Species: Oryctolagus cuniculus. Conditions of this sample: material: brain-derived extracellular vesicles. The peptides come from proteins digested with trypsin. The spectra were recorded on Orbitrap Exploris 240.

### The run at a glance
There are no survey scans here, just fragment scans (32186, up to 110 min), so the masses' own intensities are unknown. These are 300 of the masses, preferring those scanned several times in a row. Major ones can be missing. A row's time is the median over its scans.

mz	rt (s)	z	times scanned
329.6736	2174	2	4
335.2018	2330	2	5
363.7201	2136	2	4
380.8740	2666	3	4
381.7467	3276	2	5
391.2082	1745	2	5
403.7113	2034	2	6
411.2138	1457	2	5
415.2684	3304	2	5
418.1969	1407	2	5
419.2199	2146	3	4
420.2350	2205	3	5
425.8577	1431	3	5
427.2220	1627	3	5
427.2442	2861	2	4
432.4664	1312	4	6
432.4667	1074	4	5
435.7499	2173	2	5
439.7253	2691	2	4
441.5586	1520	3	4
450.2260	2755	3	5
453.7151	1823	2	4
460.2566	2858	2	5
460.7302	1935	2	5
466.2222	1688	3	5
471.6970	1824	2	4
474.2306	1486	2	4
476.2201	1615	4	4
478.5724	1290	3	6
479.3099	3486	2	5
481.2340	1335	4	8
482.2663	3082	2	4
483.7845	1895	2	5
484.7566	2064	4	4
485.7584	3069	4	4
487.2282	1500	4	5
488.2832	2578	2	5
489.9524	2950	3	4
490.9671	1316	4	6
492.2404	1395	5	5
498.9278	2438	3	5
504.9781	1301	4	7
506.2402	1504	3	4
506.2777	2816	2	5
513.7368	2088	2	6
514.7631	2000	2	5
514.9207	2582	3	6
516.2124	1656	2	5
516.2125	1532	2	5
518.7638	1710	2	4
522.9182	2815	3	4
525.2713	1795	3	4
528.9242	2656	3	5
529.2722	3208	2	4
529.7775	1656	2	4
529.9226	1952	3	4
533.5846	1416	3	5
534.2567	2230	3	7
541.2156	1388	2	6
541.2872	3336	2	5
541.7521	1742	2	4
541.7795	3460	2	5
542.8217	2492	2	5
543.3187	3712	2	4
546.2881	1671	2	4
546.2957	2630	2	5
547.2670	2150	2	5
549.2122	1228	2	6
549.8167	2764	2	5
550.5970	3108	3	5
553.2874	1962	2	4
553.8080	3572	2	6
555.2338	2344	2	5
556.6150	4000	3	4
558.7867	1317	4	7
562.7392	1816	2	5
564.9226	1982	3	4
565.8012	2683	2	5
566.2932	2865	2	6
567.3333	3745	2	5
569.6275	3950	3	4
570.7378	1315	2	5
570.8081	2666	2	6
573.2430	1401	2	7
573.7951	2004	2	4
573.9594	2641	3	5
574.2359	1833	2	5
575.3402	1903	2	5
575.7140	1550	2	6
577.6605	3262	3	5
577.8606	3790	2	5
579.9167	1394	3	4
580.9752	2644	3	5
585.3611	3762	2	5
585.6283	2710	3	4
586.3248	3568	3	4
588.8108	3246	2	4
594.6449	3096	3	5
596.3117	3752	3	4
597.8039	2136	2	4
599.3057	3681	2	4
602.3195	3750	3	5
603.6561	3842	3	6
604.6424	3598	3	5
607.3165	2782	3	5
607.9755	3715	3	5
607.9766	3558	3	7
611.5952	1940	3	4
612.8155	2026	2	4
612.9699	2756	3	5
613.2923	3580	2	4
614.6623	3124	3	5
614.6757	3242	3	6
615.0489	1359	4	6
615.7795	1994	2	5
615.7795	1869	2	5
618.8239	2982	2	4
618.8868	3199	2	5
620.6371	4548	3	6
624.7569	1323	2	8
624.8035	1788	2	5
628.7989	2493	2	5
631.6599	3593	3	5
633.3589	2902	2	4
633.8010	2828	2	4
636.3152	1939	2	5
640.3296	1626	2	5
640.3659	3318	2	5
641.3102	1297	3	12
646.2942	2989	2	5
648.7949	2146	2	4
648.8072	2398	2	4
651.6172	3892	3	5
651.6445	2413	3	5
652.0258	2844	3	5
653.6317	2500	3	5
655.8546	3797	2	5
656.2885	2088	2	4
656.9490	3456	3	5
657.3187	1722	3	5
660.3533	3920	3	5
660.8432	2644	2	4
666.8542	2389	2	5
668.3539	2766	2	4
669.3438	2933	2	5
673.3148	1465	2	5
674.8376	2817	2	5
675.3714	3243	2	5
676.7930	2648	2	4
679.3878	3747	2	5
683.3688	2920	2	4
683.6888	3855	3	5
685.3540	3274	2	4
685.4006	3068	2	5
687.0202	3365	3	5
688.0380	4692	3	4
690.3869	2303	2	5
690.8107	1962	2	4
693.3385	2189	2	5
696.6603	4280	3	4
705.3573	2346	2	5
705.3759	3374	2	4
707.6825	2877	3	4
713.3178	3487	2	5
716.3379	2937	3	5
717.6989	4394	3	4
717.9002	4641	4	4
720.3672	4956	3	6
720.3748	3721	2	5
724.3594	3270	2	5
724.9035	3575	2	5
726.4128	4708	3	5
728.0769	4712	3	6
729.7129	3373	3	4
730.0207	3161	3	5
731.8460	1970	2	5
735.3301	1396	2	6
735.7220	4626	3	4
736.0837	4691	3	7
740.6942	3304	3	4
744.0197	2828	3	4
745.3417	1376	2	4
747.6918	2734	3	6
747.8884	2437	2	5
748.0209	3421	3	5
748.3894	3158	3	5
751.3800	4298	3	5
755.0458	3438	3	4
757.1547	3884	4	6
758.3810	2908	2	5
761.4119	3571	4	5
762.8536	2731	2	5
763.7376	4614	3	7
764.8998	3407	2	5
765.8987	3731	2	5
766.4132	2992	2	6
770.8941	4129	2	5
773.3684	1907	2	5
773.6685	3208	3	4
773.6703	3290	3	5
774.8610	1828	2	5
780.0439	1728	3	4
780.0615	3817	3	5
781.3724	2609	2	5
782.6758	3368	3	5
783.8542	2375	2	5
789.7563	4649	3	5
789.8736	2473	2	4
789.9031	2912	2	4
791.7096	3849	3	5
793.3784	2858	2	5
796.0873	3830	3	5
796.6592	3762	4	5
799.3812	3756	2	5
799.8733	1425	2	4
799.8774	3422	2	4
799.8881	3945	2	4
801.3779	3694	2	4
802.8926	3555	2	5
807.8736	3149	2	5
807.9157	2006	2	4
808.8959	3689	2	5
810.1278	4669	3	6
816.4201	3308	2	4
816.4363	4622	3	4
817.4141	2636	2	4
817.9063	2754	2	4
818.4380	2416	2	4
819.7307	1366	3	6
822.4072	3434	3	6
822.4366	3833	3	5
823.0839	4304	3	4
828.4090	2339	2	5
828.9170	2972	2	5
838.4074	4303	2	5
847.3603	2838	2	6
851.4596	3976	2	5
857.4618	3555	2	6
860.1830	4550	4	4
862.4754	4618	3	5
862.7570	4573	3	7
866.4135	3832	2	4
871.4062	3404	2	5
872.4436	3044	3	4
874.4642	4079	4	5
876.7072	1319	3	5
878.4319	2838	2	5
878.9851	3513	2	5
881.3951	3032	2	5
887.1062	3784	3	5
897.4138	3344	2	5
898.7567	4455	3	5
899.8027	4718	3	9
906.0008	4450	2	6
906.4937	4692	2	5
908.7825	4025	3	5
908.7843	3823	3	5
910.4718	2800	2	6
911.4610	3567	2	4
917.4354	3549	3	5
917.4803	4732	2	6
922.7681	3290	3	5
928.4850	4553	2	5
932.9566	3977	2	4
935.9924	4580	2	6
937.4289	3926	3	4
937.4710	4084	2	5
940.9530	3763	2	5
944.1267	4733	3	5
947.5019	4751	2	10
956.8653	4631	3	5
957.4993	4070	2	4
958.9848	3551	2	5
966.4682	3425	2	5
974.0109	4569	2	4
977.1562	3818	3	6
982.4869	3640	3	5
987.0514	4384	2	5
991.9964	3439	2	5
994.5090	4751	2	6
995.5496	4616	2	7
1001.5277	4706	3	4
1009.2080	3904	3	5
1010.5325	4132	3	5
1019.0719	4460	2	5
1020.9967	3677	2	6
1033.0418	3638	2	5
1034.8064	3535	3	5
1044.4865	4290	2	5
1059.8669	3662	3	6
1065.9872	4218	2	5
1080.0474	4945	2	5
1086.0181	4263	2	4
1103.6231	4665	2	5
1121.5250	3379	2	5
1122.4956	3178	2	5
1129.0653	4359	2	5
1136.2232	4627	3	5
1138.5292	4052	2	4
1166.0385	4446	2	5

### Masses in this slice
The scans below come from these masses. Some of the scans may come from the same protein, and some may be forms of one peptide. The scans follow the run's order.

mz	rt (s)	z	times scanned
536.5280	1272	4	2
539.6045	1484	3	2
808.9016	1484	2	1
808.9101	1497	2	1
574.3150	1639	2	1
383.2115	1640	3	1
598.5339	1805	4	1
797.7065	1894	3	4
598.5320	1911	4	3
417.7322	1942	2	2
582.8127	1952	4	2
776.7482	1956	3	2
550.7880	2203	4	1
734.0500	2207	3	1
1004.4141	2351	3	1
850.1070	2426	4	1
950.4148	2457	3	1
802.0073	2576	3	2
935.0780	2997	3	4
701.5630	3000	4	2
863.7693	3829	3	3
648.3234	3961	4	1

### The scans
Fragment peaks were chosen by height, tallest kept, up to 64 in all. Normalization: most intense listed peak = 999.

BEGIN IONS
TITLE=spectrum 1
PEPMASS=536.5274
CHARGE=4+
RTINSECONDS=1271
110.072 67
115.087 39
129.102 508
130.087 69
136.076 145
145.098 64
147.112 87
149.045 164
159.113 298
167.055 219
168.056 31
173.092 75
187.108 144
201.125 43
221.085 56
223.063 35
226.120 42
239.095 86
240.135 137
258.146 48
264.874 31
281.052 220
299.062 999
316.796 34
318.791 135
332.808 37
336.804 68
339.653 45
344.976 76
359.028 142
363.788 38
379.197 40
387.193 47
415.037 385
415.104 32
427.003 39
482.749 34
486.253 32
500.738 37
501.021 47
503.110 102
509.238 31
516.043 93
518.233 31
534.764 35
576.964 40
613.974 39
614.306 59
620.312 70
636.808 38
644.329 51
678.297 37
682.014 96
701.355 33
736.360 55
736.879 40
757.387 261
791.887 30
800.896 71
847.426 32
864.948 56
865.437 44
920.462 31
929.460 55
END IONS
What each peak is: y(1) +K 147.112, y(6) 757.387, y(6)²⁺ 379.197, y(10)²⁺ 636.808, y(13)²⁺ +EAK 800.896, y(14)²⁺ +K 864.948, y(14)³⁺ 576.964, y(15)²⁺ +E 929.460, y(17)³⁺ +SV 682.014, b(2) +VS 187.108, y(1)-H2O 129.102, y(1)-NH3 130.087, y(2)-H2O 258.146, y(3)-NH3 387.193, y(13)-H2O²⁺ 791.887, y(15)-H2O²⁺ 920.462, a(2) 159.113, VEKE internal 486.253
ID: VSVEKEAKEEEKPQQQEK - 0.99
Source protein: IF rod domain-containing protein (G1TPK8)

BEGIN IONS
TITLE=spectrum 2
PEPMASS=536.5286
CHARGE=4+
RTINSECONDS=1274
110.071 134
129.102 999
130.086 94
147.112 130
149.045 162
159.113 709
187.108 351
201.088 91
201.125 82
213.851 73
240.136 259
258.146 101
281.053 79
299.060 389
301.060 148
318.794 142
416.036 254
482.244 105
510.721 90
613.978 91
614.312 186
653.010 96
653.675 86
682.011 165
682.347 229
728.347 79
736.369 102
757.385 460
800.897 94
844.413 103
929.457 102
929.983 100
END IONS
The same precursor as scan 1 and at about the same time. Recurring here: scan 1's b(2), y(1), y(6), y(13)²⁺, y(15)²⁺ and y(17)³⁺.
What each peak is: y(1) +K 147.112, y(6) 757.385, y(12)²⁺ 736.369, y(13)²⁺ +E 800.897, y(15)²⁺ +EK 929.457, y(16)³⁺ +V 653.010, y(17)³⁺ +S 682.011, b(2) +VS 187.108, y(1)-H2O 129.102, y(1)-NH3 130.086, y(2)-H2O 258.146, a(2) 159.113, y(17)³⁺ isotope 682.347
ID: VSVEKEAKEEEKPQQQEK - 0.90
Source protein: IF rod domain-containing protein (G1TPK8)

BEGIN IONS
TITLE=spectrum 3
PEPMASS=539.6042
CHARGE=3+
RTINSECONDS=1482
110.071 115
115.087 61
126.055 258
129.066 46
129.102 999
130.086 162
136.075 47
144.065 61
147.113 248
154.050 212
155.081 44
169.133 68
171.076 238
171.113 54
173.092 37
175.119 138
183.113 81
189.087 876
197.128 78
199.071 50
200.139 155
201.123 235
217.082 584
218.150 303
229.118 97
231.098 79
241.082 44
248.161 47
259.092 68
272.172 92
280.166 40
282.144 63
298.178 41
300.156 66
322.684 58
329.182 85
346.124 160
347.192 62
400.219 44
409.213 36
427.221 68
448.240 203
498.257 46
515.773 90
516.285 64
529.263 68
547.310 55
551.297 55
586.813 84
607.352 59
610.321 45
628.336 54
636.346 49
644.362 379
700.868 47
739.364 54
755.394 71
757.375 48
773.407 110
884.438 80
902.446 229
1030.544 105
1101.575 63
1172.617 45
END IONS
What each peak is: y(1) +K 147.113, y(2) +A 218.150, y(3) +E 347.192, y(4) +T 448.240, y(5) +V 547.310, y(6) +P 644.362, y(6)²⁺ 322.684, y(7) +E 773.407, y(8) +E 902.446, y(9) +K 1030.544, y(9)²⁺ 515.773, y(10) +A 1101.575, y(10)²⁺ 551.297, y(11) +A 1172.617, y(11)²⁺ 586.813, y(12)²⁺ +V 636.346, y(13)²⁺ +E 700.868, b(2) +SE 217.082, b(3) +E 346.124, y(1)-H2O 129.102, y(1)-NH3 130.086, y(2)-H2O 200.139, y(2)-NH3 201.123, y(3)-H2O 329.182, y(7)-H2O 755.394, y(8)-H2O 884.438, b(2)-H2O 199.071, a(2) 189.087, PV-CO internal 169.133, VA internal 171.113, PV internal 197.128, EV internal 229.118, TE internal 231.098, EE-H2O internal 241.082, EE internal 259.092, PVT-H2O internal 280.166, EVA-H2O internal 282.144, PVT internal 298.178, EVA internal 300.156, AAKE internal 400.219, EPVT internal 427.221, PVTEA internal 498.257
ID: SEEVAAKEEPVTEAK - 0.99
Source protein: IF rod domain-containing protein (G1TPK8)

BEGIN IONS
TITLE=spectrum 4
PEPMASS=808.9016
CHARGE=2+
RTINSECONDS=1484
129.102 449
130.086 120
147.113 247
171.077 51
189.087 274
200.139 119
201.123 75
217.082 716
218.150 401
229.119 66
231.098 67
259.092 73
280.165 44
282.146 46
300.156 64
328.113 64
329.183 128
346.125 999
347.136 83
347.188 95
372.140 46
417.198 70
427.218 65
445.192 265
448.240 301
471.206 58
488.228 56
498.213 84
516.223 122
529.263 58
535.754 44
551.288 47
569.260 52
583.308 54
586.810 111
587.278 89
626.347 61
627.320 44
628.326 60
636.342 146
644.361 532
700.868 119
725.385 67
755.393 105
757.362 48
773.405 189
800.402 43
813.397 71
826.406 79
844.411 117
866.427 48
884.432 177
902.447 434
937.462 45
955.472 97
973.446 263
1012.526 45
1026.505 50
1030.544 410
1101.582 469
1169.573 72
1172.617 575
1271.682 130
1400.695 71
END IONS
The same neutral mass as scan 3, in a different charge state and at about the same time. Shared peaks include scan 3's y(8), y(9), y(10), y(10)²⁺, y(11), y(11)²⁺, y(12)²⁺ and y(13)²⁺.
What each peak is: y(1) +K 147.113, y(2) +A 218.150, y(3) +E 347.188, y(4) +T 448.240, y(6) +PV 644.361, y(7) +E 773.405, y(8) +E 902.447, y(9) +K 1030.544, y(10) +A 1101.582, y(10)²⁺ 551.288, y(11) +A 1172.617, y(11)²⁺ 586.810, y(12) +V 1271.682, y(12)²⁺ 636.342, y(13)²⁺ +E 700.868, b(2) +SE 217.082, b(3) +E 346.125, b(4) +V 445.192, b(8) 844.411, b(9) +E 973.446, b(10)²⁺ +P 535.754, b(11) +V 1169.573, y(1)-H2O 129.102, y(1)-NH3 130.086, y(2)-H2O 200.139, y(2)-NH3 201.123, y(3)-H2O 329.183, y(6)-H2O 626.347, y(7)-H2O 755.393, y(8)-H2O 884.432, y(9)-H2O 1012.526, b(3)-H2O 328.113, b(6)-H2O 569.260, a(2) 189.087, a(4) 417.198, EV internal 229.119, TE internal 231.098, EE internal 259.092, EVA-H2O internal 282.146, EVA internal 300.156, EPVT internal 427.218
ID: SEEVAAKEEPVTEAK - 0.99
Source protein: IF rod domain-containing protein (G1TPK8)

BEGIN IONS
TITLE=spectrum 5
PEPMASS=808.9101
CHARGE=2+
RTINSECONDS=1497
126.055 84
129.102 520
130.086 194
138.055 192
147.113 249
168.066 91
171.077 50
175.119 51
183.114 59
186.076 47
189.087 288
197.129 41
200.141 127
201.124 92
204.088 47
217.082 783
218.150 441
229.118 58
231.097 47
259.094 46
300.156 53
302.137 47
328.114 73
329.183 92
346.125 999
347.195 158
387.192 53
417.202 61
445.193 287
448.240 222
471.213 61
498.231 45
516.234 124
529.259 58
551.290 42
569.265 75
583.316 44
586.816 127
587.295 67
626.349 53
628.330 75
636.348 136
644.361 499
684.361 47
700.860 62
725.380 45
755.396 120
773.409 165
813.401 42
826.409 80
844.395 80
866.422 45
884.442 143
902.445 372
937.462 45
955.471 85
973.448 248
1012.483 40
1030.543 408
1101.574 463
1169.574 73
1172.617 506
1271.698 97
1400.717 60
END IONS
Same neutral mass as scan 3, in a different charge state and at about the same time. Recurring here: that scan's y(8), y(9), y(10), y(10)²⁺, y(11), y(11)²⁺, y(12)²⁺ and y(13)²⁺.
What each peak is: y(1) +K 147.113, y(2) +A 218.150, y(3) +E 347.195, y(4) +T 448.240, y(6) +PV 644.361, y(7) +E 773.409, y(8) +E 902.445, y(9) +K 1030.543, y(10) +A 1101.574, y(10)²⁺ 551.290, y(11) +A 1172.617, y(11)²⁺ 586.816, y(12) +V 1271.698, y(12)²⁺ 636.348, y(13) +E 1400.717, y(13)²⁺ 700.860, b(2) +SE 217.082, b(3) +E 346.125, b(4) +V 445.193, b(5) +A 516.234, b(8) +AKE 844.395, b(9) +E 973.448, b(11) +PV 1169.574, y(1)-H2O 129.102, y(1)-NH3 130.086, y(2)-H2O 200.141, y(2)-NH3 201.124, y(3)-H2O 329.183, y(6)-H2O 626.349, y(7)-H2O 755.396, y(8)-H2O 884.442, b(3)-H2O 328.114, b(6)-H2O 569.265, b(8)-H2O 826.409, a(2) 189.087, a(4) 417.202, PV internal 197.129, EV internal 229.118, TE internal 231.097, EE internal 259.094, EVA internal 300.156, TEA internal 302.137
ID: SEEVAAKEEPVTEAK - 0.90
Source protein: IF rod domain-containing protein (G1TPK8)

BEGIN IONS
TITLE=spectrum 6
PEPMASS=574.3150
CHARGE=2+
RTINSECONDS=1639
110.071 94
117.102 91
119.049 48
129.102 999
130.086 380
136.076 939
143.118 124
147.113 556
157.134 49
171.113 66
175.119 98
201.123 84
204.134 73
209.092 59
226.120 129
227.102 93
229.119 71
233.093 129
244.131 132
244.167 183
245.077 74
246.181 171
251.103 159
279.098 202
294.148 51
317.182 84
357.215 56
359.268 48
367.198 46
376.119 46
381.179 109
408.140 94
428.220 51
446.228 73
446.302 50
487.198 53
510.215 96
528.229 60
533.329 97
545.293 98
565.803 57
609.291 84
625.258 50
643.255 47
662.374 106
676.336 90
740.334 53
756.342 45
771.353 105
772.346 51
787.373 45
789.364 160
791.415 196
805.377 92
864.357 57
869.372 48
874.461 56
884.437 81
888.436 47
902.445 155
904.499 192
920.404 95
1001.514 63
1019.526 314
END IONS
What each peak is: y(1) +K 147.113, y(2) +V 246.181, y(3) +L 359.268, y(4) +S 446.302, y(5) +S 533.329, y(6) +E 662.374, y(7) +E 791.415, y(8) +I 904.499, y(9) +D 1019.526, b(2) +KD 244.131, b(3) +I 357.215, b(7) 789.364, b(8) +L 902.445, b(9) +V 1001.514, y(1)-H2O 129.102, y(1)-NH3 130.086, b(2)-H2O 226.120, b(2)-NH3 227.102, b(7)-H2O 771.353, b(7)-NH3 772.346, b(8)-H2O 884.437, parent-NH3²⁺ 565.803
ID: KDIEESSLVK - 0.99
Source protein: IF rod domain-containing protein (G1TPK8)
Probably co-isolated: YDEMVESM[Oxidation]K (2+, m/z 574.24): b(2) 279.098, y(2) 294.148, y(3) 381.179, b(3) 408.140, y(5) 609.291, y(6) 740.334, y(7) 869.372

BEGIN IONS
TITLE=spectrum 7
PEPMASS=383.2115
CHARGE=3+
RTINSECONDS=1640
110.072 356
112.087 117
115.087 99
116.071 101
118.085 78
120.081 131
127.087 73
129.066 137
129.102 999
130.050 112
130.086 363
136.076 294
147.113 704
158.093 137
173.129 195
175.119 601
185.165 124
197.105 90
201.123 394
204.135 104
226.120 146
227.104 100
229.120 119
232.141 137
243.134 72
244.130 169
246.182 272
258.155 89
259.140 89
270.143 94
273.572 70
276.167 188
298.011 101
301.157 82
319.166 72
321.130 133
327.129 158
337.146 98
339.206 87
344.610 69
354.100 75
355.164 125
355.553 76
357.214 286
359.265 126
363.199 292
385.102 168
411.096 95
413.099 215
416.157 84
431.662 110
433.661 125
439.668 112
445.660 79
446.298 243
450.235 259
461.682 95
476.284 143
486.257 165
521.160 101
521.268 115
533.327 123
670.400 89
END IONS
The same neutral mass as scan 6, at another charge and at about the same time. Recurring here: scan 6's b(2), b(3), y(1), y(2), y(3), y(4) and y(5).
What each peak is: y(1) +K 147.113, y(2) +V 246.182, y(3) +L 359.265, y(4) +S 446.298, y(5) +S 533.327, b(2) +KD 244.130, b(3) +I 357.214, b(4) +E 486.257, y(1)-H2O 129.102, y(1)-NH3 130.086, b(2)-H2O 226.120, b(2)-NH3 227.104, b(3)-H2O 339.206
ID: KDIEESSLVK - 0.99
Source protein: IF rod domain-containing protein (G1TPK8)

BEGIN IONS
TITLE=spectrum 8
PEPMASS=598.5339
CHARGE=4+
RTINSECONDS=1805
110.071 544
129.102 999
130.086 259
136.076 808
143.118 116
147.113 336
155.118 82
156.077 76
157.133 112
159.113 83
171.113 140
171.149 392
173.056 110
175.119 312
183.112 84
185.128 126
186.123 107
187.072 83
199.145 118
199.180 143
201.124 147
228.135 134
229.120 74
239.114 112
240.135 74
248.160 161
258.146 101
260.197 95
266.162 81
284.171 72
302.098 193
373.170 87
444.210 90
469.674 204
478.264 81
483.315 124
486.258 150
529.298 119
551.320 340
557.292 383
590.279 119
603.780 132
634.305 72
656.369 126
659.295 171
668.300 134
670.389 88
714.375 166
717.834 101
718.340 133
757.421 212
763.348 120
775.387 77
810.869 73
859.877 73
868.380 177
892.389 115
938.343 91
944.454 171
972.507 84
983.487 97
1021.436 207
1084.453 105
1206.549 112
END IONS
What each peak is: y(1) +K 147.113, y(2) +T 248.160, y(5) +EQE 634.305, y(6) +E 763.348, y(7) +E 892.389, y(8) +E 1021.436, y(10) +GK 1206.549, y(10)²⁺ 603.780, y(11)²⁺ +E 668.300, y(12)²⁺ +V 717.834, y(14)²⁺ +GE 810.869, y(15)²⁺ +N[Deamidated] 868.380, b(2) +KE 258.146, b(3) +D 373.170, b(4) +I 486.258, b(5) +A 557.292, b(6) +V 656.369, y(1)-H2O 129.102, y(1)-NH3 130.086, y(11)-H2O²⁺ 659.295, y(15)-NH3²⁺ 859.877, b(2)-H2O 240.135, a(5) 529.298, N[Deamidated]GE internal 302.098, EGKE internal 444.210, y(12)²⁺ isotope 718.340
ID: KEDIAVN[Deamidated]GEVEGKEEEEQETK - 0.85; or other - 0.15
Source protein: IF rod domain-containing protein (G1TPK8)

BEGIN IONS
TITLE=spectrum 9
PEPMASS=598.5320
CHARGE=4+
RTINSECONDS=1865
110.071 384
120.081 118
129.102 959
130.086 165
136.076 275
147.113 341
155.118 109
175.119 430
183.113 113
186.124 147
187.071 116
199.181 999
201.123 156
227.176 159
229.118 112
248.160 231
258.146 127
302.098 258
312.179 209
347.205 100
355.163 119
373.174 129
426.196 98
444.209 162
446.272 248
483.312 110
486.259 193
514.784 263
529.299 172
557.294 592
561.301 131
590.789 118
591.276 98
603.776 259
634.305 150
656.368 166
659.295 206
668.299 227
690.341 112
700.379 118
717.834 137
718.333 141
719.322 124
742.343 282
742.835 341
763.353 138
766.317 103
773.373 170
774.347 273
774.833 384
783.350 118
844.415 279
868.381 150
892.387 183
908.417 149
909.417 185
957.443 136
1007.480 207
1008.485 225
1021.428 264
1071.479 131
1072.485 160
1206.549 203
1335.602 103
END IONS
The same precursor as scan 8. Recurring here: scan 8's y(6), y(7), y(8), y(10), y(10)²⁺, y(11)²⁺, y(12)²⁺ and y(15)²⁺.
What each peak is: y(1) +K 147.113, y(2) +T 248.160, y(5) +EQE 634.305, y(6) +E 763.353, y(7) +E 892.387, y(8) +E 1021.428, y(10) +GK 1206.549, y(10)²⁺ 603.776, y(11) +E 1335.602, y(11)²⁺ 668.299, y(12)²⁺ +V 717.834, y(15)²⁺ +N[Deamidated]GE 868.381, b(2) +KE 258.146, b(3) +D 373.174, b(4) +I 486.259, b(5) +A 557.294, b(6) +V 656.368, b(9) +N[Deamidated]GE 957.443, b(19)²⁺ 1072.485, y(1)-H2O 129.102, y(1)-NH3 130.086, y(11)-H2O²⁺ 659.295, y(16)-NH3²⁺ 909.417, b(3)-H2O 355.163, a(5) 529.299, N[Deamidated]GE internal 302.098, EGKE internal 444.209, y(12)²⁺ isotope 718.333
ID: KEDIAVN[Deamidated]GEVEGKEEEEQETK - 0.95
Source protein: IF rod domain-containing protein (G1TPK8)

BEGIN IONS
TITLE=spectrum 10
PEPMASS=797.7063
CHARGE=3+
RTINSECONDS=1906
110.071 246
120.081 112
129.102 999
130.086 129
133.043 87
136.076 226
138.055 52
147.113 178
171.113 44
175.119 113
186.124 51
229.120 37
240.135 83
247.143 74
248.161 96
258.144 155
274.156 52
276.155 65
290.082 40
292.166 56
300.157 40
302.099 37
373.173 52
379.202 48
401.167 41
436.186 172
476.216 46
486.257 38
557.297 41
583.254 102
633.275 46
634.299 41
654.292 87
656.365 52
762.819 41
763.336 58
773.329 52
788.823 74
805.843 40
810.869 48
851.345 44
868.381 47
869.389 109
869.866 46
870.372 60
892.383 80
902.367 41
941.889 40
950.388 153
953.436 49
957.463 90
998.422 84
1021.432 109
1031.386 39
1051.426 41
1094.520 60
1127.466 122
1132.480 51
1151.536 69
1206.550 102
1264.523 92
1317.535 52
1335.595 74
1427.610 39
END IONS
Same neutral mass as scan 9, at another charge. Recurring here: scan 9's y(1), y(2), y(5), y(7), y(8), y(10), y(11) and y(15)²⁺.
What each peak is: y(1) +K 147.113, y(2) +T 248.161, y(5) +EQE 634.299, y(7) +EE 892.383, y(8) +E 1021.432, y(10) +GK 1206.550, y(11) +E 1335.595, y(14)²⁺ +GEV 810.869, y(15)²⁺ +N[Deamidated] 868.381, y(17)²⁺ +AV 953.436, b(2) +KE 258.144, b(3) +D 373.173, b(4) +I 486.257, b(5) +A 557.297, b(6) +V 656.365, b(9) +N[Deamidated]GE 957.463, y(1)-H2O 129.102, y(1)-NH3 130.086, b(2)-H2O 240.135, DIA internal 300.157, N[Deamidated]GE internal 302.099, VN[Deamidated]GE internal 401.167
ID: KEDIAVN[Deamidated]GEVEGKEEEEQETK - 0.98
Source protein: IF rod domain-containing protein (G1TPK8)

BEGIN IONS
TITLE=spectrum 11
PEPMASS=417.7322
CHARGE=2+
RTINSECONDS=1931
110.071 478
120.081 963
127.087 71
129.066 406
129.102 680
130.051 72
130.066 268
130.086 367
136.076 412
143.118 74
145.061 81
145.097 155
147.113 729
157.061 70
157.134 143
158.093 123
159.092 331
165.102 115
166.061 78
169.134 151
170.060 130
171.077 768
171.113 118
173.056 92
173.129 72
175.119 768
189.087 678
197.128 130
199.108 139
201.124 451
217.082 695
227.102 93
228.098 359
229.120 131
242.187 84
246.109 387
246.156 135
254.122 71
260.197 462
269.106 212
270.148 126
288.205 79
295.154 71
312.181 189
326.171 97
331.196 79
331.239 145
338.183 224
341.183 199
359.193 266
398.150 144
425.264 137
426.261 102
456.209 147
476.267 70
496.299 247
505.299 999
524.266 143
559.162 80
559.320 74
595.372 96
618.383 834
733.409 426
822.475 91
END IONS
What each peak is: y(1) +K 147.113, y(2) +L 260.197, y(5) +SSA 505.299, y(6) +I 618.383, y(7) +D 733.409, b(2) +TD 217.082, y(1)-H2O 129.102, y(1)-NH3 130.086, y(2)-H2O 242.187, y(4)-NH3²⁺ 201.124, a(2) 189.087, SSA-H2O internal 228.098, SSA internal 246.109, ISSA internal 359.193
ID: TDISSALK - 0.99
Source protein: IF rod domain-containing protein (G1TPK8)

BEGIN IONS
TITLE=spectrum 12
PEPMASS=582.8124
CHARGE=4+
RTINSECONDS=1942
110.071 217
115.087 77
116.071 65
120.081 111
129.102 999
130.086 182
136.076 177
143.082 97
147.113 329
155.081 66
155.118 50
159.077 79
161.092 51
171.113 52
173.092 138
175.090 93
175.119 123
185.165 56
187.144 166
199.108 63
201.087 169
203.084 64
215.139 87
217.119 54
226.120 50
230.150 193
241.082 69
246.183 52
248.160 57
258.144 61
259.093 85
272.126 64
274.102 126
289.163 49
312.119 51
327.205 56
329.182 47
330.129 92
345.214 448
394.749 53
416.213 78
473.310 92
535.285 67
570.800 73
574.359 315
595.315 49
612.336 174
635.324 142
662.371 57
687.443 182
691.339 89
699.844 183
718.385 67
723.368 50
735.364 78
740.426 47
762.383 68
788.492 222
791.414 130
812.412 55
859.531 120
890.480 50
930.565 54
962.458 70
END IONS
What each peak is: y(1) +K 147.113, y(2) +T 248.160, y(3) +P 345.214, y(4) +K 473.310, y(5) +T 574.359, y(6) +I 687.443, y(7) +T 788.492, y(7)²⁺ 394.749, y(8) +A 859.531, y(9) +A 930.565, b(3) +KAE 329.182, b(4) +S 416.213, b(6) +PV 612.336, b(7) +K 740.426, b(10)²⁺ +EEA 535.285, b(11)²⁺ +A 570.800, b(12)²⁺ +E 635.324, b(13)²⁺ +E 699.844, b(14)²⁺ +A 735.364, y(1)-H2O 129.102, y(1)-NH3 130.086, y(2)-H2O 230.150, y(2)-NH3²⁺ 116.071, y(3)-H2O 327.205, b(6)-NH3 595.315, AA-CO internal 115.087, AA internal 143.082, AT-H2O internal 155.081, PT-CO internal 171.113, AT internal 173.092, TI-CO internal 187.144, PT internal 199.108, AE internal 201.087, TI internal 215.139, EE-H2O internal 241.082, KE internal 258.144, EE internal 259.093, EAA internal 272.126, EEA-H2O internal 312.119, EEA internal 330.129
ID: KAESPVKEEAAEEAATITKPTK - 0.99
Source protein: IF rod domain-containing protein (G1TPK8)

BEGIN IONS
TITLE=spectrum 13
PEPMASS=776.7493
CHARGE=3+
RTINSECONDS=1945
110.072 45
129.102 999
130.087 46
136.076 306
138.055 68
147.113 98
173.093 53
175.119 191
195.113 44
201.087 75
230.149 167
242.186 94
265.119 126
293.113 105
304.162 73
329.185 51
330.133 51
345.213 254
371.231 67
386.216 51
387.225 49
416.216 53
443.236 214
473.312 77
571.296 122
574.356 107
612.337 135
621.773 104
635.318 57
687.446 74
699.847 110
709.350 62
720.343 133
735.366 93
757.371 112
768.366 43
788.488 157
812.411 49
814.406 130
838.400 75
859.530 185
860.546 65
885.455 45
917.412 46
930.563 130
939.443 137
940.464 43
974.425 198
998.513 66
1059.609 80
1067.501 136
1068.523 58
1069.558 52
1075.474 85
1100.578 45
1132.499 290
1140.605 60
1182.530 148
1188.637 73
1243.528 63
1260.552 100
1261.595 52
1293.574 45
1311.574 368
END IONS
Same neutral mass as scan 12, in a different charge state and at about the same time. The peaks in common include scan 12's y(1), y(3), y(4), y(5), y(6), y(7), y(8) and y(9).
What each peak is: y(1) +K 147.113, y(3) +PT 345.213, y(4) +K 473.312, y(5) +T 574.356, y(6) +I 687.446, y(7) +T 788.488, y(8) +A 859.530, y(9) +A 930.563, y(10) +E 1059.609, y(11) +E 1188.637, y(21)²⁺ 1100.578, b(3) +KAE 329.185, b(4) +S 416.216, b(6) +PV 612.337, b(9) +KEE 998.513, b(10) +A 1069.558, b(11) +A 1140.605, b(12)²⁺ +E 635.318, b(13)²⁺ +E 699.847, b(14)²⁺ +A 735.366, y(1)-H2O 129.102, y(1)-NH3 130.087, y(2)-H2O 230.149, b(16)-H2O²⁺ 812.411, EEA internal 330.133, ATIT internal 387.225
ID: KAESPVKEEAAEEAATITKPTK - 0.99
Source protein: IF rod domain-containing protein (G1TPK8)

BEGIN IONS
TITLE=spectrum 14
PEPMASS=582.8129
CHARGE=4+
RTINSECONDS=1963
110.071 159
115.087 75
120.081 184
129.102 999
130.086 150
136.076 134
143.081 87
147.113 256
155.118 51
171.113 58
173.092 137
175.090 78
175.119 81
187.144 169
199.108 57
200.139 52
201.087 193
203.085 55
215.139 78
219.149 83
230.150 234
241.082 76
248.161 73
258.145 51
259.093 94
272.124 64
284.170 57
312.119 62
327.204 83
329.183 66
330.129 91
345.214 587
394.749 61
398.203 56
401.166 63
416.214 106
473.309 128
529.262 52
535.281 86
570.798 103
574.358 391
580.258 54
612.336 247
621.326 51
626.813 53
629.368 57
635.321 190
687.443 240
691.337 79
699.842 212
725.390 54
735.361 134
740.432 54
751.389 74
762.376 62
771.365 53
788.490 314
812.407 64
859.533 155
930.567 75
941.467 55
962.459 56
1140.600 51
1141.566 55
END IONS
The same precursor as scan 12 and at about the same time. Recurring here: scan 12's y(3), y(4), y(5), y(6), y(7), y(7)²⁺, y(8) and y(9).
What each peak is: y(1) +K 147.113, y(2) +T 248.161, y(3) +P 345.214, y(4) +K 473.309, y(5) +T 574.358, y(6) +I 687.443, y(7) +T 788.490, y(7)²⁺ 394.749, y(8) +A 859.533, y(9) +A 930.567, b(2) +KA 200.139, b(3) +E 329.183, b(4) +S 416.214, b(6) +PV 612.336, b(7) +K 740.432, b(10)²⁺ +EEA 535.281, b(11) +A 1140.600, b(11)²⁺ 570.798, b(12)²⁺ +E 635.321, b(13)²⁺ +E 699.842, b(14)²⁺ +A 735.361, y(1)-H2O 129.102, y(1)-NH3 130.086, y(2)-H2O 230.150, y(3)-H2O 327.204, b(4)-H2O 398.203, b(12)-NH3²⁺ 626.813, b(16)-H2O²⁺ 812.407, AA-CO internal 115.087, AA internal 143.081, PT-CO internal 171.113, AT internal 173.092, TI-CO internal 187.144, PT internal 199.108, AE internal 201.087, TI internal 215.139, EE-H2O internal 241.082, KE internal 258.145, EE internal 259.093, EAA internal 272.124, EEA-H2O internal 312.119, EEA internal 330.129, EEAA internal 401.166
ID: KAESPVKEEAAEEAATITKPTK - 0.99
Source protein: IF rod domain-containing protein (G1TPK8)

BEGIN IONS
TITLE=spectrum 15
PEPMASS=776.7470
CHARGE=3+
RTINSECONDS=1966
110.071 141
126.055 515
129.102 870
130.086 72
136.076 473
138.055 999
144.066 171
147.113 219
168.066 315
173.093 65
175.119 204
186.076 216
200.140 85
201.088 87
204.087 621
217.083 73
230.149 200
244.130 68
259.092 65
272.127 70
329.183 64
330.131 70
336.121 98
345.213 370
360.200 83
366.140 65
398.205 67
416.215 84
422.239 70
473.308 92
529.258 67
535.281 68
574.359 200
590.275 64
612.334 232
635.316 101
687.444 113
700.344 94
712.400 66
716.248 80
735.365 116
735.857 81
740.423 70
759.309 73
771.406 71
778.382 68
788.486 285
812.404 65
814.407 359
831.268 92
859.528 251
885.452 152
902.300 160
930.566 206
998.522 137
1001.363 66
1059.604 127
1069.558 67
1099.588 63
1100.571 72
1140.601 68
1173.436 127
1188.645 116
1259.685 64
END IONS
The same neutral mass as scan 12, in a different charge state and at about the same time. Recurring here: that scan's y(1), y(3), y(4), y(5), y(6), y(7), y(8) and y(9).
What each peak is: y(1) +K 147.113, y(3) +PT 345.213, y(4) +K 473.308, y(5) +T 574.359, y(6) +I 687.444, y(7) +T 788.486, y(8) +A 859.528, y(9) +A 930.566, y(10) +E 1059.604, y(11) +E 1188.645, y(12) +A 1259.685, y(21)²⁺ 1100.571, b(2) +KA 200.140, b(3) +E 329.183, b(4) +S 416.215, b(6) +PV 612.334, b(7) +K 740.423, b(9) +EE 998.522, b(10) +A 1069.558, b(10)²⁺ 535.281, b(11) +A 1140.601, b(12)²⁺ +E 635.316, b(14)²⁺ +EA 735.365, y(1)-H2O 129.102, y(1)-NH3 130.086, y(2)-H2O 230.149, b(4)-H2O 398.205, b(16)-H2O²⁺ 812.404, AAT internal 244.130, EAA internal 272.127, EEA internal 330.131
ID: KAESPVKEEAAEEAATITKPTK - 0.99
Source protein: IF rod domain-containing protein (G1TPK8)

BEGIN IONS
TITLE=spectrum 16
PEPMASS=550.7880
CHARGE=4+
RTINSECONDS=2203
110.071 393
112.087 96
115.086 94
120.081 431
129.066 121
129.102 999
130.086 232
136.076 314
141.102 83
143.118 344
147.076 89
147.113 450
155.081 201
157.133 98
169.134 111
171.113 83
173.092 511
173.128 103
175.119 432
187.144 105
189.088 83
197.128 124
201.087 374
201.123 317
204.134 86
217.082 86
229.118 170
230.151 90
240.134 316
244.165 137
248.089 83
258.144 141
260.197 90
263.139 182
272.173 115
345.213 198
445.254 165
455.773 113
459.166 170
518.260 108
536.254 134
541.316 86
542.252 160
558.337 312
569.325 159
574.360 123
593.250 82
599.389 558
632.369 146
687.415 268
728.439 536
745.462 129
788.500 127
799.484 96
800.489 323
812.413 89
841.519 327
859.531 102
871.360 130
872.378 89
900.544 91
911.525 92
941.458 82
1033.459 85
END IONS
Compared with scan 15, the neutral mass is about 128.10 Da lighter. Recurring here: that scan's y(1), y(3), y(5) and y(8). Moved by the same mass: that scan's b(3) to 201.087 (b(2) here), b(10) to 941.458 (b(9) here).
What each peak is: y(1) +K 147.113, y(3) +PT 345.213, y(5) +TK 574.360, y(8) +ATI 859.531, b(2) +AE 201.087, b(9) 941.458, y(1)-H2O 129.102, y(1)-NH3 130.086, y(2)-H2O 230.151, y(8)-H2O 841.519, a(2) 173.092
ID: AESPVKEEAAEEAATITKPTK - 0.90
Source protein: IF rod domain-containing protein (G1TPK8)

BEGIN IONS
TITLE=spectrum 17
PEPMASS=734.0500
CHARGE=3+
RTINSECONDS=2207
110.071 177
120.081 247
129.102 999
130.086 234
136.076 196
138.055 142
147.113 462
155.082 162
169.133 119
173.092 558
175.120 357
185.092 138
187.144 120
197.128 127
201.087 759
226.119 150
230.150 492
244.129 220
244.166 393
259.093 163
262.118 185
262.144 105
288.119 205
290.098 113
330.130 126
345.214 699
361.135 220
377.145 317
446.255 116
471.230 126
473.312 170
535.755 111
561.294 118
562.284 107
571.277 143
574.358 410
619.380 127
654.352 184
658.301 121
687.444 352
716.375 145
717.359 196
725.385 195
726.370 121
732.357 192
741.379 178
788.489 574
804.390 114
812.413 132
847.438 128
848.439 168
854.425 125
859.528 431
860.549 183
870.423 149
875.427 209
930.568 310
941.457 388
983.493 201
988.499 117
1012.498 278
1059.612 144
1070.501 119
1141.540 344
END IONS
The same neutral mass as scan 16, at another charge and at about the same time. Recurring here: that scan's b(2), b(9), y(1), y(3), y(5) and y(8).
What each peak is: y(1) +K 147.113, y(3) +PT 345.214, y(4) +K 473.312, y(5) +T 574.358, y(6) +I 687.444, y(7) +T 788.489, y(8) +A 859.528, y(9) +A 930.568, y(10) +E 1059.612, b(2) +AE 201.087, b(3) +S 288.119, b(7) 741.379, b(8) +E 870.423, b(9) +A 941.457, b(9)²⁺ 471.230, b(10) +A 1012.498, b(11) +E 1141.540, b(11)²⁺ 571.277, y(1)-H2O 129.102, y(1)-NH3 130.086, y(2)-H2O 230.150, a(2) 173.092, PV-CO internal 169.133, SP internal 185.092, PV internal 197.128, AAT-H2O internal 226.119, AAT internal 244.129, EE internal 259.093, EEA internal 330.130, PVKEEA internal 654.352
ID: AESPVKEEAAEEAATITKPTK - 0.99
Source protein: IF rod domain-containing protein (G1TPK8)

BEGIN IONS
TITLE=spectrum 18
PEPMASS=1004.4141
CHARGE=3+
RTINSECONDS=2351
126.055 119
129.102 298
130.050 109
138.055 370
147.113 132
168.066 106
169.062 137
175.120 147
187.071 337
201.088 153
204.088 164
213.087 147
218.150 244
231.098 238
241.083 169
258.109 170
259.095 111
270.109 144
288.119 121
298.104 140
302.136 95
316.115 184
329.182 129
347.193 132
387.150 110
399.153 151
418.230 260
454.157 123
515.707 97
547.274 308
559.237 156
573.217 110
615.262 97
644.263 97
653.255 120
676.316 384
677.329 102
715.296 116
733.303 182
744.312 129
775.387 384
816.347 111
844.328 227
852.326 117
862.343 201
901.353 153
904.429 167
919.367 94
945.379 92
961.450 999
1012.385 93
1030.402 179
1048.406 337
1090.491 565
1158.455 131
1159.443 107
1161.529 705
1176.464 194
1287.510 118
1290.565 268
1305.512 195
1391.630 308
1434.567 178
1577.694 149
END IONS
What each peak is: y(1) +K 147.113, y(2) +A 218.150, y(3) +E 347.193, y(4) +A 418.230, y(5) +E 547.274, y(6) +E 676.316, y(7) +V 775.387, y(8) +E 904.429, y(9) +G 961.450, y(10) +E 1090.491, y(11) +A 1161.529, y(12) +E 1290.565, y(13) +T 1391.630, y(15) +GE 1577.694, b(2) +EG 187.071, b(7) 733.303, b(8) +E 862.343, b(9) +G 919.367, b(10) +E 1048.406, b(11) +Q 1176.464, b(12) +E 1305.512, b(12)²⁺ 653.255, b(13) +E 1434.567, y(1)-H2O 129.102, y(3)-H2O 329.182, b(2)-H2O 169.062, b(7)-H2O 715.296, b(8)-H2O 844.328, b(9)-H2O 901.353, b(10)-H2O 1030.402, b(10)-H2O²⁺ 515.707, b(11)-H2O 1158.455, b(11)-NH3 1159.443, b(12)-H2O 1287.510, b(16)-H2O²⁺ 852.326, EA internal 201.088, ET-H2O internal 213.087, ET internal 231.098, EE-H2O internal 241.083, EQ internal 258.109, EE internal 259.095, GET-H2O internal 270.109, GET internal 288.119, EGE-H2O internal 298.104, TEA internal 302.136, EGE internal 316.115, EQE internal 387.150
ID: EGSSEKDEGEQEEGETEAEGEVEEAEAK - 0.99
Source protein: IF rod domain-containing protein (G1TPK8)

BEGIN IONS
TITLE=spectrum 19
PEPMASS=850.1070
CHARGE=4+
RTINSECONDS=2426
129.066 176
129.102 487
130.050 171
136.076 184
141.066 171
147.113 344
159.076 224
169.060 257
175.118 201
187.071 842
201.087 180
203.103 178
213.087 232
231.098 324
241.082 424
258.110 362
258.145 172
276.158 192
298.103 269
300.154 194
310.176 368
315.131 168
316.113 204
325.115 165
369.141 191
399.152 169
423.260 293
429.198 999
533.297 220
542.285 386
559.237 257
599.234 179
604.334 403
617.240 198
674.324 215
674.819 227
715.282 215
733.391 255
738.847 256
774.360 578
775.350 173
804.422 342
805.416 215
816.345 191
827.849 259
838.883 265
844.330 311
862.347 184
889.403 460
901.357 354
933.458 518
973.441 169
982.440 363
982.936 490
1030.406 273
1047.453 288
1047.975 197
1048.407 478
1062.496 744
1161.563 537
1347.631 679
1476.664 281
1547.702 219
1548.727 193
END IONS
Relative to scan 18, the neutral mass is about 386.18 Da heavier. Recurring here: that scan's b(2), b(8), b(10) and y(1). Shifted by that mass: that scan's y(2) to 604.334 (y(5) here), y(4) to 804.422 (y(7) here), y(5) to 933.458 (y(8) here), y(6) to 1062.496 (y(9) here), y(7) to 1161.563 (y(10) here).
What each peak is: y(1) +K 147.113, y(2) +E 276.158, y(3)²⁺ +E 203.103, y(4) +K 533.297, y(5) +A 604.334, y(7) +AE 804.422, y(8) +E 933.458, y(9) +E 1062.496, y(10) +V 1161.563, y(12) +GE 1347.631, y(12)²⁺ 674.324, y(13) +E 1476.664, y(13)²⁺ 738.847, y(14) +A 1547.702, y(14)²⁺ 774.360, y(15)²⁺ +E 838.883, y(16)²⁺ +T 889.403, y(18)²⁺ +GE 982.440, b(2) +EG 187.071, b(8) 862.347, b(10) +GE 1048.407, y(1)-H2O 129.102, y(2)-H2O 258.145, y(18)-H2O²⁺ 973.441, b(2)-H2O 169.060, b(7)-H2O 715.282, b(8)-H2O 844.330, b(9)-H2O 901.357, b(10)-H2O 1030.406, a(2) 159.076, EA internal 201.087, ET-H2O internal 213.087, ET internal 231.098, EQ internal 258.110, EGE-H2O internal 298.103, GEQ internal 315.131, EGE internal 316.113, VEEA internal 429.198, y(18)²⁺ isotope 982.936
ID: EGSSEKDEGEQEEGETEAEGEVEEAEAKEEK - 0.99
Source protein: IF rod domain-containing protein (G1TPK8)

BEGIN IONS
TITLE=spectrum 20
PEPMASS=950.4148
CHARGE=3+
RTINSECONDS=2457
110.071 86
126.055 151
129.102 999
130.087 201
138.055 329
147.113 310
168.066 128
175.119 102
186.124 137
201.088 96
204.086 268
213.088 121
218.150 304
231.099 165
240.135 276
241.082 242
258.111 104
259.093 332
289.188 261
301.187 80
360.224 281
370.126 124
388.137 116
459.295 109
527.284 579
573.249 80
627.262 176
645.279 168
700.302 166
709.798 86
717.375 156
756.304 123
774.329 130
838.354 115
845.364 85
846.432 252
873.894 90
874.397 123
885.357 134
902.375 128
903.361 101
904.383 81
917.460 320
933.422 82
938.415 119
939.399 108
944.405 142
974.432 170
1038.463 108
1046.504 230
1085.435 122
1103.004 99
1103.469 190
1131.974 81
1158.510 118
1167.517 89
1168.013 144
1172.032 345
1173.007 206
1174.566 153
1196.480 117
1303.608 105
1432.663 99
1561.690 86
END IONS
What each peak is: y(1) +K 147.113, y(2) +A 218.150, y(3) +A 289.188, y(4) +A 360.224, y(5) +V 459.295, y(7) +EE 717.375, y(8) +E 846.432, y(9) +A 917.460, y(10) +E 1046.504, y(11) +Q 1174.566, y(12) +E 1303.608, y(13) +E 1432.663, y(14) +E 1561.690, y(16)²⁺ +GK 873.894, y(17)²⁺ +E 938.415, y(19)²⁺ +EA 1038.463, y(20)²⁺ +E 1103.004, y(21)²⁺ +E 1167.517, b(2) +EE 259.093, b(3) +E 388.137, b(5) +KE 645.279, b(6) +E 774.329, b(7) +E 903.361, b(14)²⁺ 838.354, b(15)²⁺ +Q 902.375, y(1)-H2O 129.102, y(1)-NH3 130.087, y(21)-H2O²⁺ 1158.510, b(2)-H2O 241.082, b(3)-H2O 370.126, b(5)-H2O 627.262, b(6)-H2O 756.304, b(7)-H2O 885.357, b(9)-H2O 1085.435, b(12)-H2O²⁺ 700.302, a(2) 231.099, parent-H2O³⁺ 944.405, GK internal 186.124, EA internal 201.088, EQ internal 258.111, y(16)²⁺ isotope 874.397, y(21)²⁺ isotope 1168.013
ID: EEEKEEEAEGKEEEQEAEEEVAAAK - 0.99
Source protein: IF rod domain-containing protein (G1TPK8)

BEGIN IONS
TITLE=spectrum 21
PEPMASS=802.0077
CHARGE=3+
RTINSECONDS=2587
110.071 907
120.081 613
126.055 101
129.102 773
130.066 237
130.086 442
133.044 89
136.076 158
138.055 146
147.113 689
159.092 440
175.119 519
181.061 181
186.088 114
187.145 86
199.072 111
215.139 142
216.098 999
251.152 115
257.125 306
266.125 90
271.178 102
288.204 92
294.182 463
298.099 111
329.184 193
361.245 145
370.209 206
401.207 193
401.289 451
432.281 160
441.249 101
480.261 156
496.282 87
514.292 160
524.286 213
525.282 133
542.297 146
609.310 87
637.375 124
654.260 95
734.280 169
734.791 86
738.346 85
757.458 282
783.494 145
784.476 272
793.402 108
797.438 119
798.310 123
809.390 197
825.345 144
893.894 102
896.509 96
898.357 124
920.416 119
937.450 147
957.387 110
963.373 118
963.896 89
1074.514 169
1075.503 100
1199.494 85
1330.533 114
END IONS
What each peak is: y(1) +K 147.113, y(2) +F 294.182, y(3) +W 480.261, y(4) +E 609.310, y(5) +E 738.346, y(6) +A 809.390, y(7) +Q 937.450, y(8) +H 1074.514, y(13)²⁺ 825.345, y(14)²⁺ +H 893.894, b(2) +SQ 216.098, b(3) +L 329.184, b(8) 957.387, b(10) +QN 1199.494, b(11) +M 1330.533, b(12)²⁺ +H 734.280, b(13)²⁺ +Q 798.310, b(15)²⁺ +AE 898.357, y(1)-H2O 129.102, y(1)-NH3 130.086, y(7)-NH3 920.416, b(2)-NH3 199.072, HQ internal 266.125, C[Carbamidomethyl]H internal 298.099, H immonium 110.071, F immonium 120.081, C(cam) immonium 133.044, W immonium 159.092
ID: SQLEC[Carbamidomethyl]HSDQNMHQAEEWFK - 0.99
Source protein: IF rod domain-containing protein (G1TPK8)

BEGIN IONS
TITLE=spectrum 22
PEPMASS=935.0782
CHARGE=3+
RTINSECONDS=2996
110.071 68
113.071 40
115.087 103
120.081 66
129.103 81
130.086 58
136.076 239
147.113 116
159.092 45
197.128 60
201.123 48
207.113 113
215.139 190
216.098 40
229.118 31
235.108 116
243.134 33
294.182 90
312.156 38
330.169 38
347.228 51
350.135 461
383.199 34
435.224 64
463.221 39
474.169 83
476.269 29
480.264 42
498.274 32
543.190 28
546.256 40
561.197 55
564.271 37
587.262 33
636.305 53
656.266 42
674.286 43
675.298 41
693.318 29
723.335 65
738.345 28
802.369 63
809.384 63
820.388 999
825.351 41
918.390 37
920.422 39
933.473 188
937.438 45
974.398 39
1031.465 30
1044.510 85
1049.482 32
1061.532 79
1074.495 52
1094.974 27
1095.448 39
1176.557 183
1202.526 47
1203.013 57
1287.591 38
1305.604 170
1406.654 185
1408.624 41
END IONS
Relative to scan 21, this peptide measures about 399.21 Da heavier. Recurring here: that scan's y(1), y(2), y(3), y(5), y(6), y(7) and y(8).
What each peak is: y(1) +K 147.113, y(2) +F 294.182, y(3) +W 480.264, y(5) +EE 738.345, y(6) +A 809.384, y(7) +Q 937.438, y(8) +H 1074.495, y(15)²⁺ 974.398, y(17)²⁺ +LE 1095.448, y(19)²⁺ +SQ 1203.013, b(2) +EI 243.134, y(1)-H2O 129.103, y(1)-NH3 130.086, y(7)-NH3 920.422, a(2) 215.139, H immonium 110.071, F immonium 120.081, W immonium 159.092
ID: EIRSQLEC[Carbamidomethyl]HSDQN[Deamidated]MHQAEEWFK - 0.50; or EIRSQLEC[Carbamidomethyl]HSDQ[Deamidated]NMHQAEEWFK - 0.20; or EIRSQLEC[Carbamidomethyl]HSDQNMHQAEEWFK isolated at M+1 - 0.10; or EIRSQ[Deamidated]LEC[Carbamidomethyl]HSDQNMHQAEEWFK - 0.10
A deamidated peptide is hard to tell from a heavier isotope of the unmodified one.
Source protein: IF rod domain-containing protein (G1TPK8)

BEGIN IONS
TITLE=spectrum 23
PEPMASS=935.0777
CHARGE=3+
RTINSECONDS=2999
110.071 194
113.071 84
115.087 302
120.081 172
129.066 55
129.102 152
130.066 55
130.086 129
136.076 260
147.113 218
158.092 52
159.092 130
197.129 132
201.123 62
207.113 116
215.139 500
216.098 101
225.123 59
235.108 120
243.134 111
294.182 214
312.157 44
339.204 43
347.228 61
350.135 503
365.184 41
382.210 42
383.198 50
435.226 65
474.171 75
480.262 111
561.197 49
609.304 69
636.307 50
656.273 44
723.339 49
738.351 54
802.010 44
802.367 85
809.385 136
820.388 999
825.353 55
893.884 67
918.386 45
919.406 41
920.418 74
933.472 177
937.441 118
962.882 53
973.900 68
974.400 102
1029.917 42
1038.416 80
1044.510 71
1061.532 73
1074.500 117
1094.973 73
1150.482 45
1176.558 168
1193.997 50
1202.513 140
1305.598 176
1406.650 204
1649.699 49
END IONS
What each peak is: y(1) +K 147.113, y(2) +F 294.182, y(3) +W 480.262, y(4) +E 609.304, y(5) +E 738.351, y(6) +A 809.385, y(7) +Q 937.441, y(8) +H 1074.500, y(13) 1649.699, y(13)²⁺ 825.353, y(14)²⁺ +H 893.884, y(15)²⁺ +C[Carbamidomethyl] 973.900, y(16)²⁺ +E 1038.416, y(17)²⁺ +L 1094.973, y(19)²⁺ +SQ 1202.513, y(19)³⁺ 802.010, b(2) +EI 243.134, y(1)-H2O 129.102, y(1)-NH3 130.086, y(7)-NH3 920.418, y(16)-NH3²⁺ 1029.917, y(18)-NH3²⁺ 1150.482, y(19)-NH3²⁺ 1193.997, b(2)-H2O 225.123, b(3)-NH3 382.210, a(2) 215.139, H immonium 110.071, F immonium 120.081, W immonium 159.092, y(15)²⁺ isotope 974.400
ID: EIRSQLEC[Carbamidomethyl]HSDQNMHQAEEWFK isolated at M+1 - 0.80; or EIRSQ[Deamidated]LEC[Carbamidomethyl]HSDQNMHQAEEWFK - 0.15
A deamidated peptide is hard to tell from a heavier isotope of the unmodified one.
Source protein: IF rod domain-containing protein (G1TPK8)

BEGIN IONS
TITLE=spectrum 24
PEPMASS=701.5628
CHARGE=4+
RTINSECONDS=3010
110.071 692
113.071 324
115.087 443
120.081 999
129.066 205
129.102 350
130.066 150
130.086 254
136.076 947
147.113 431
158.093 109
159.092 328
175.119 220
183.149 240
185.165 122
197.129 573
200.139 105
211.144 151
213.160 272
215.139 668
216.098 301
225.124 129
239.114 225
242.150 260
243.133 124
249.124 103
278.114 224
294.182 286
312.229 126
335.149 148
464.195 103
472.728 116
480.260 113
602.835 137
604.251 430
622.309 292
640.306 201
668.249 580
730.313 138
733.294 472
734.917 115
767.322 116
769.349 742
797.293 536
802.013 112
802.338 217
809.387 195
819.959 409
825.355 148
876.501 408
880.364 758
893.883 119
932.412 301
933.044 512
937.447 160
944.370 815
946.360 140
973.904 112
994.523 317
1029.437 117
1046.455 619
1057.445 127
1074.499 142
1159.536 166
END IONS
What each peak is: y(1) +K 147.113, y(2) +F 294.182, y(3) +W 480.260, y(6) +AEE 809.387, y(7) +Q 937.447, y(8) +H 1074.499, y(13)²⁺ 825.355, y(14)²⁺ +H 893.883, y(15)²⁺ +C[Carbamidomethyl] 973.904, y(17)³⁺ +LE 730.313, y(19)³⁺ +SQ 802.013, b(2) +EI 243.133, y(1)-H2O 129.102, y(1)-NH3 130.086, b(2)-H2O 225.124, a(2) 215.139, H immonium 110.071, F immonium 120.081, W immonium 159.092
ID: EIRSQLEC[Carbamidomethyl]HSDQNMHQAEEWFK isolated at M+1 - 0.90; or EIRSQ[Deamidated]LEC[Carbamidomethyl]HSDQNMHQAEEWFK - 0.05
A deamidated peptide is hard to tell from a heavier isotope of the unmodified one.
Source protein: IF rod domain-containing protein (G1TPK8)

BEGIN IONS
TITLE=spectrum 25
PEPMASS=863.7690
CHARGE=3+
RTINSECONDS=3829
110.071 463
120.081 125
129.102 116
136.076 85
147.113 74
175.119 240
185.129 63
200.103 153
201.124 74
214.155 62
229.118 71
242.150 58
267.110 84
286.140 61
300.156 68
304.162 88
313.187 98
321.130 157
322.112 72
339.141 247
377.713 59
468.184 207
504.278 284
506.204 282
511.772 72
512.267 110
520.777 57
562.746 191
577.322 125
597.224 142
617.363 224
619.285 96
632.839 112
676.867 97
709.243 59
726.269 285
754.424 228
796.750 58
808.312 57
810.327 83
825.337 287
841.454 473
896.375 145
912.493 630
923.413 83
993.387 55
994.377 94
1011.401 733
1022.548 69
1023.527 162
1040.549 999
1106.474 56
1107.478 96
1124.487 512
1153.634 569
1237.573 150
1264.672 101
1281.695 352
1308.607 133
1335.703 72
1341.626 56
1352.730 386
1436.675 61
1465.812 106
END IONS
What each peak is: y(1) +R 175.119, y(2) +E 304.162, y(4) +TV 504.278, y(5) +I 617.363, y(6) +H 754.424, y(6)²⁺ 377.713, y(7) +S 841.454, y(8) +A 912.493, y(9) +Q 1040.549, y(9)²⁺ 520.777, y(10) +I 1153.634, y(10)²⁺ 577.322, y(11) +Q 1281.695, y(12) +A 1352.730, y(12)²⁺ 676.867, y(13) +L 1465.812, b(3) +SNH 339.141, b(4) +E 468.184, b(5) +E 597.224, b(6) +E 726.269, b(7) +V 825.337, b(8) +A 896.375, b(9) +D 1011.401, b(9)²⁺ 506.204, b(10) +L 1124.487, b(10)²⁺ 562.746, b(11) +L 1237.573, b(11)²⁺ 619.285, b(12) +A 1308.607, b(13) +Q 1436.675, y(9)-H2O 1022.548, y(9)-NH3 1023.527, y(9)-H2O²⁺ 511.772, y(9)-NH3²⁺ 512.267, y(11)-NH3 1264.672, y(11)-NH3²⁺ 632.839, y(12)-NH3 1335.703, b(3)-H2O 321.130, b(3)-NH3 322.112, b(6)-NH3 709.243, b(7)-NH3 808.312, b(9)-H2O 993.387, b(9)-NH3 994.377, b(10)-H2O 1106.474, LA internal 185.129, AQ internal 200.103, TV internal 201.124, QI-CO internal 214.155, EV internal 229.118, QI internal 242.150, HE internal 267.110, VAD internal 286.140, EVA internal 300.156, LAQ internal 313.187, H immonium 110.071
ID: SNHEEEVADLLAQIQASHITVER - 0.99
Source protein: IF rod domain-containing protein (G1TPK8)

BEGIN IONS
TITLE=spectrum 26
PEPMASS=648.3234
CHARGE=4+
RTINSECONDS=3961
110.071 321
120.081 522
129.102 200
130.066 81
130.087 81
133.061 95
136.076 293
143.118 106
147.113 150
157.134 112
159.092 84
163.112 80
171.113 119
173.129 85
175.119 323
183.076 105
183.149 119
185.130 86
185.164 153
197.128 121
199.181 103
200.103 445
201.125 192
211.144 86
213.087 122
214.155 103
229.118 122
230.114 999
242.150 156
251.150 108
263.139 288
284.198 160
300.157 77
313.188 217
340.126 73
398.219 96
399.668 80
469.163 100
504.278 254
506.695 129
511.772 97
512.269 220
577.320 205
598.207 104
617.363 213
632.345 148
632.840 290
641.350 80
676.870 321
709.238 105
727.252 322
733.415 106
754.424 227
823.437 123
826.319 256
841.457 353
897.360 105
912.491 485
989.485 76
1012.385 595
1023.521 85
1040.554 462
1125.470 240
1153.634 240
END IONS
Relative to scan 25, the neutral mass is about 0.98 Da heavier. Recurring here: that scan's y(5), y(6), y(7), y(8), y(9), y(10), y(10)²⁺ and y(12)²⁺. Shifted by that mass: scan 25's b(3) to 340.126, b(4) to 469.163, b(5) to 598.207, b(6) to 727.252, b(7) to 826.319.
What each peak is: y(1) +R 175.119, y(4) +TVE 504.278, y(5) +I 617.363, y(6) +H 754.424, y(7) +S 841.457, y(8) +A 912.491, y(9) +Q 1040.554, y(10) +I 1153.634, y(10)²⁺ 577.320, y(11)²⁺ +Q 641.350, y(12)²⁺ +A 676.870, y(13)²⁺ +L 733.415, b(3) +SN[Deamidated]H 340.126, b(4) +E 469.163, b(5) +E 598.207, b(6) +E 727.252, b(7) +V 826.319, b(8) +A 897.360, b(9) +D 1012.385, b(9)²⁺ 506.695, b(10) +L 1125.470, y(7)-H2O 823.437, y(9)-NH3 1023.521, y(9)-H2O²⁺ 511.772, y(9)-NH3²⁺ 512.269, y(11)-H2O²⁺ 632.345, y(11)-NH3²⁺ 632.840, b(6)-H2O 709.238, VA-CO internal 143.118, LA-CO internal 157.134, VA internal 171.113, TV-CO internal 173.129, LA internal 185.130, AQ internal 200.103, TV internal 201.125, QI-CO internal 214.155, EV internal 229.118, QI internal 242.150, HI internal 251.150, EVA internal 300.157, LAQ internal 313.188, H immonium 110.071
ID: SN[Deamidated]HEEEVADLLAQIQASHITVER - 0.95
Source protein: IF rod domain-containing protein (G1TPK8)

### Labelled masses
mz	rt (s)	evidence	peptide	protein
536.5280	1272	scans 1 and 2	VSVEKEAKEEEKPQQQEK	IF rod domain-containing protein (G1TPK8)
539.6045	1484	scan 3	SEEVAAKEEPVTEAK	IF rod domain-containing protein (G1TPK8)
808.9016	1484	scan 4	SEEVAAKEEPVTEAK	IF rod domain-containing protein (G1TPK8)
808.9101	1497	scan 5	SEEVAAKEEPVTEAK	IF rod domain-containing protein (G1TPK8)
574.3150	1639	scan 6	KDIEESSLVK	IF rod domain-containing protein (G1TPK8)
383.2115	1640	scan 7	KDIEESSLVK	IF rod domain-containing protein (G1TPK8)
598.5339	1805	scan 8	KEDIAVN[Deamidated]GEVEGKEEEEQETK	IF rod domain-containing protein (G1TPK8)
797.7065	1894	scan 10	KEDIAVN[Deamidated]GEVEGKEEEEQETK	IF rod domain-containing protein (G1TPK8)
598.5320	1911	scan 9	KEDIAVN[Deamidated]GEVEGKEEEEQETK	IF rod domain-containing protein (G1TPK8)
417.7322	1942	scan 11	TDISSALK	IF rod domain-containing protein (G1TPK8)
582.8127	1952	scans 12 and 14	KAESPVKEEAAEEAATITKPTK	IF rod domain-containing protein (G1TPK8)
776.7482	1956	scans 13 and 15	KAESPVKEEAAEEAATITKPTK	IF rod domain-containing protein (G1TPK8)
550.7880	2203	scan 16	AESPVKEEAAEEAATITKPTK	IF rod domain-containing protein (G1TPK8)
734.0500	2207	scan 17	AESPVKEEAAEEAATITKPTK	IF rod domain-containing protein (G1TPK8)
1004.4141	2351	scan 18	EGSSEKDEGEQEEGETEAEGEVEEAEAK	IF rod domain-containing protein (G1TPK8)
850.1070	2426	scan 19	EGSSEKDEGEQEEGETEAEGEVEEAEAKEEK	IF rod domain-containing protein (G1TPK8)
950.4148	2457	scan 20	EEEKEEEAEGKEEEQEAEEEVAAAK	IF rod domain-containing protein (G1TPK8)
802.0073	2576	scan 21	SQLEC[Carbamidomethyl]HSDQNMHQAEEWFK	IF rod domain-containing protein (G1TPK8)
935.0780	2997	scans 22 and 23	EIRSQLEC[Carbamidomethyl]HSDQNMHQAEEWFK isolated at M+1 (uncertain)	IF rod domain-containing protein (G1TPK8)
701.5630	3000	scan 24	EIRSQLEC[Carbamidomethyl]HSDQNMHQAEEWFK isolated at M+1	IF rod domain-containing protein (G1TPK8)
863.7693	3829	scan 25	SNHEEEVADLLAQIQASHITVER	IF rod domain-containing protein (G1TPK8)
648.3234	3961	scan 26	SN[Deamidated]HEEEVADLLAQIQASHITVER	IF rod domain-containing protein (G1TPK8)

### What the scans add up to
- Scans 1, 2, 3, 4, 5, 6, 7, 8, 9, 10, 11, 12, 13, 14, 15, 16, 17, 18, 19, 20, 21, 22, 23, 24, 25 and 26: 13 peptides of IF rod domain-containing protein (G1TPK8). These scans cover residues 46-55, 74-96, 102-131, 325-349, 396-426, 432-446, 516-555 and 582-602 of its 701 residues.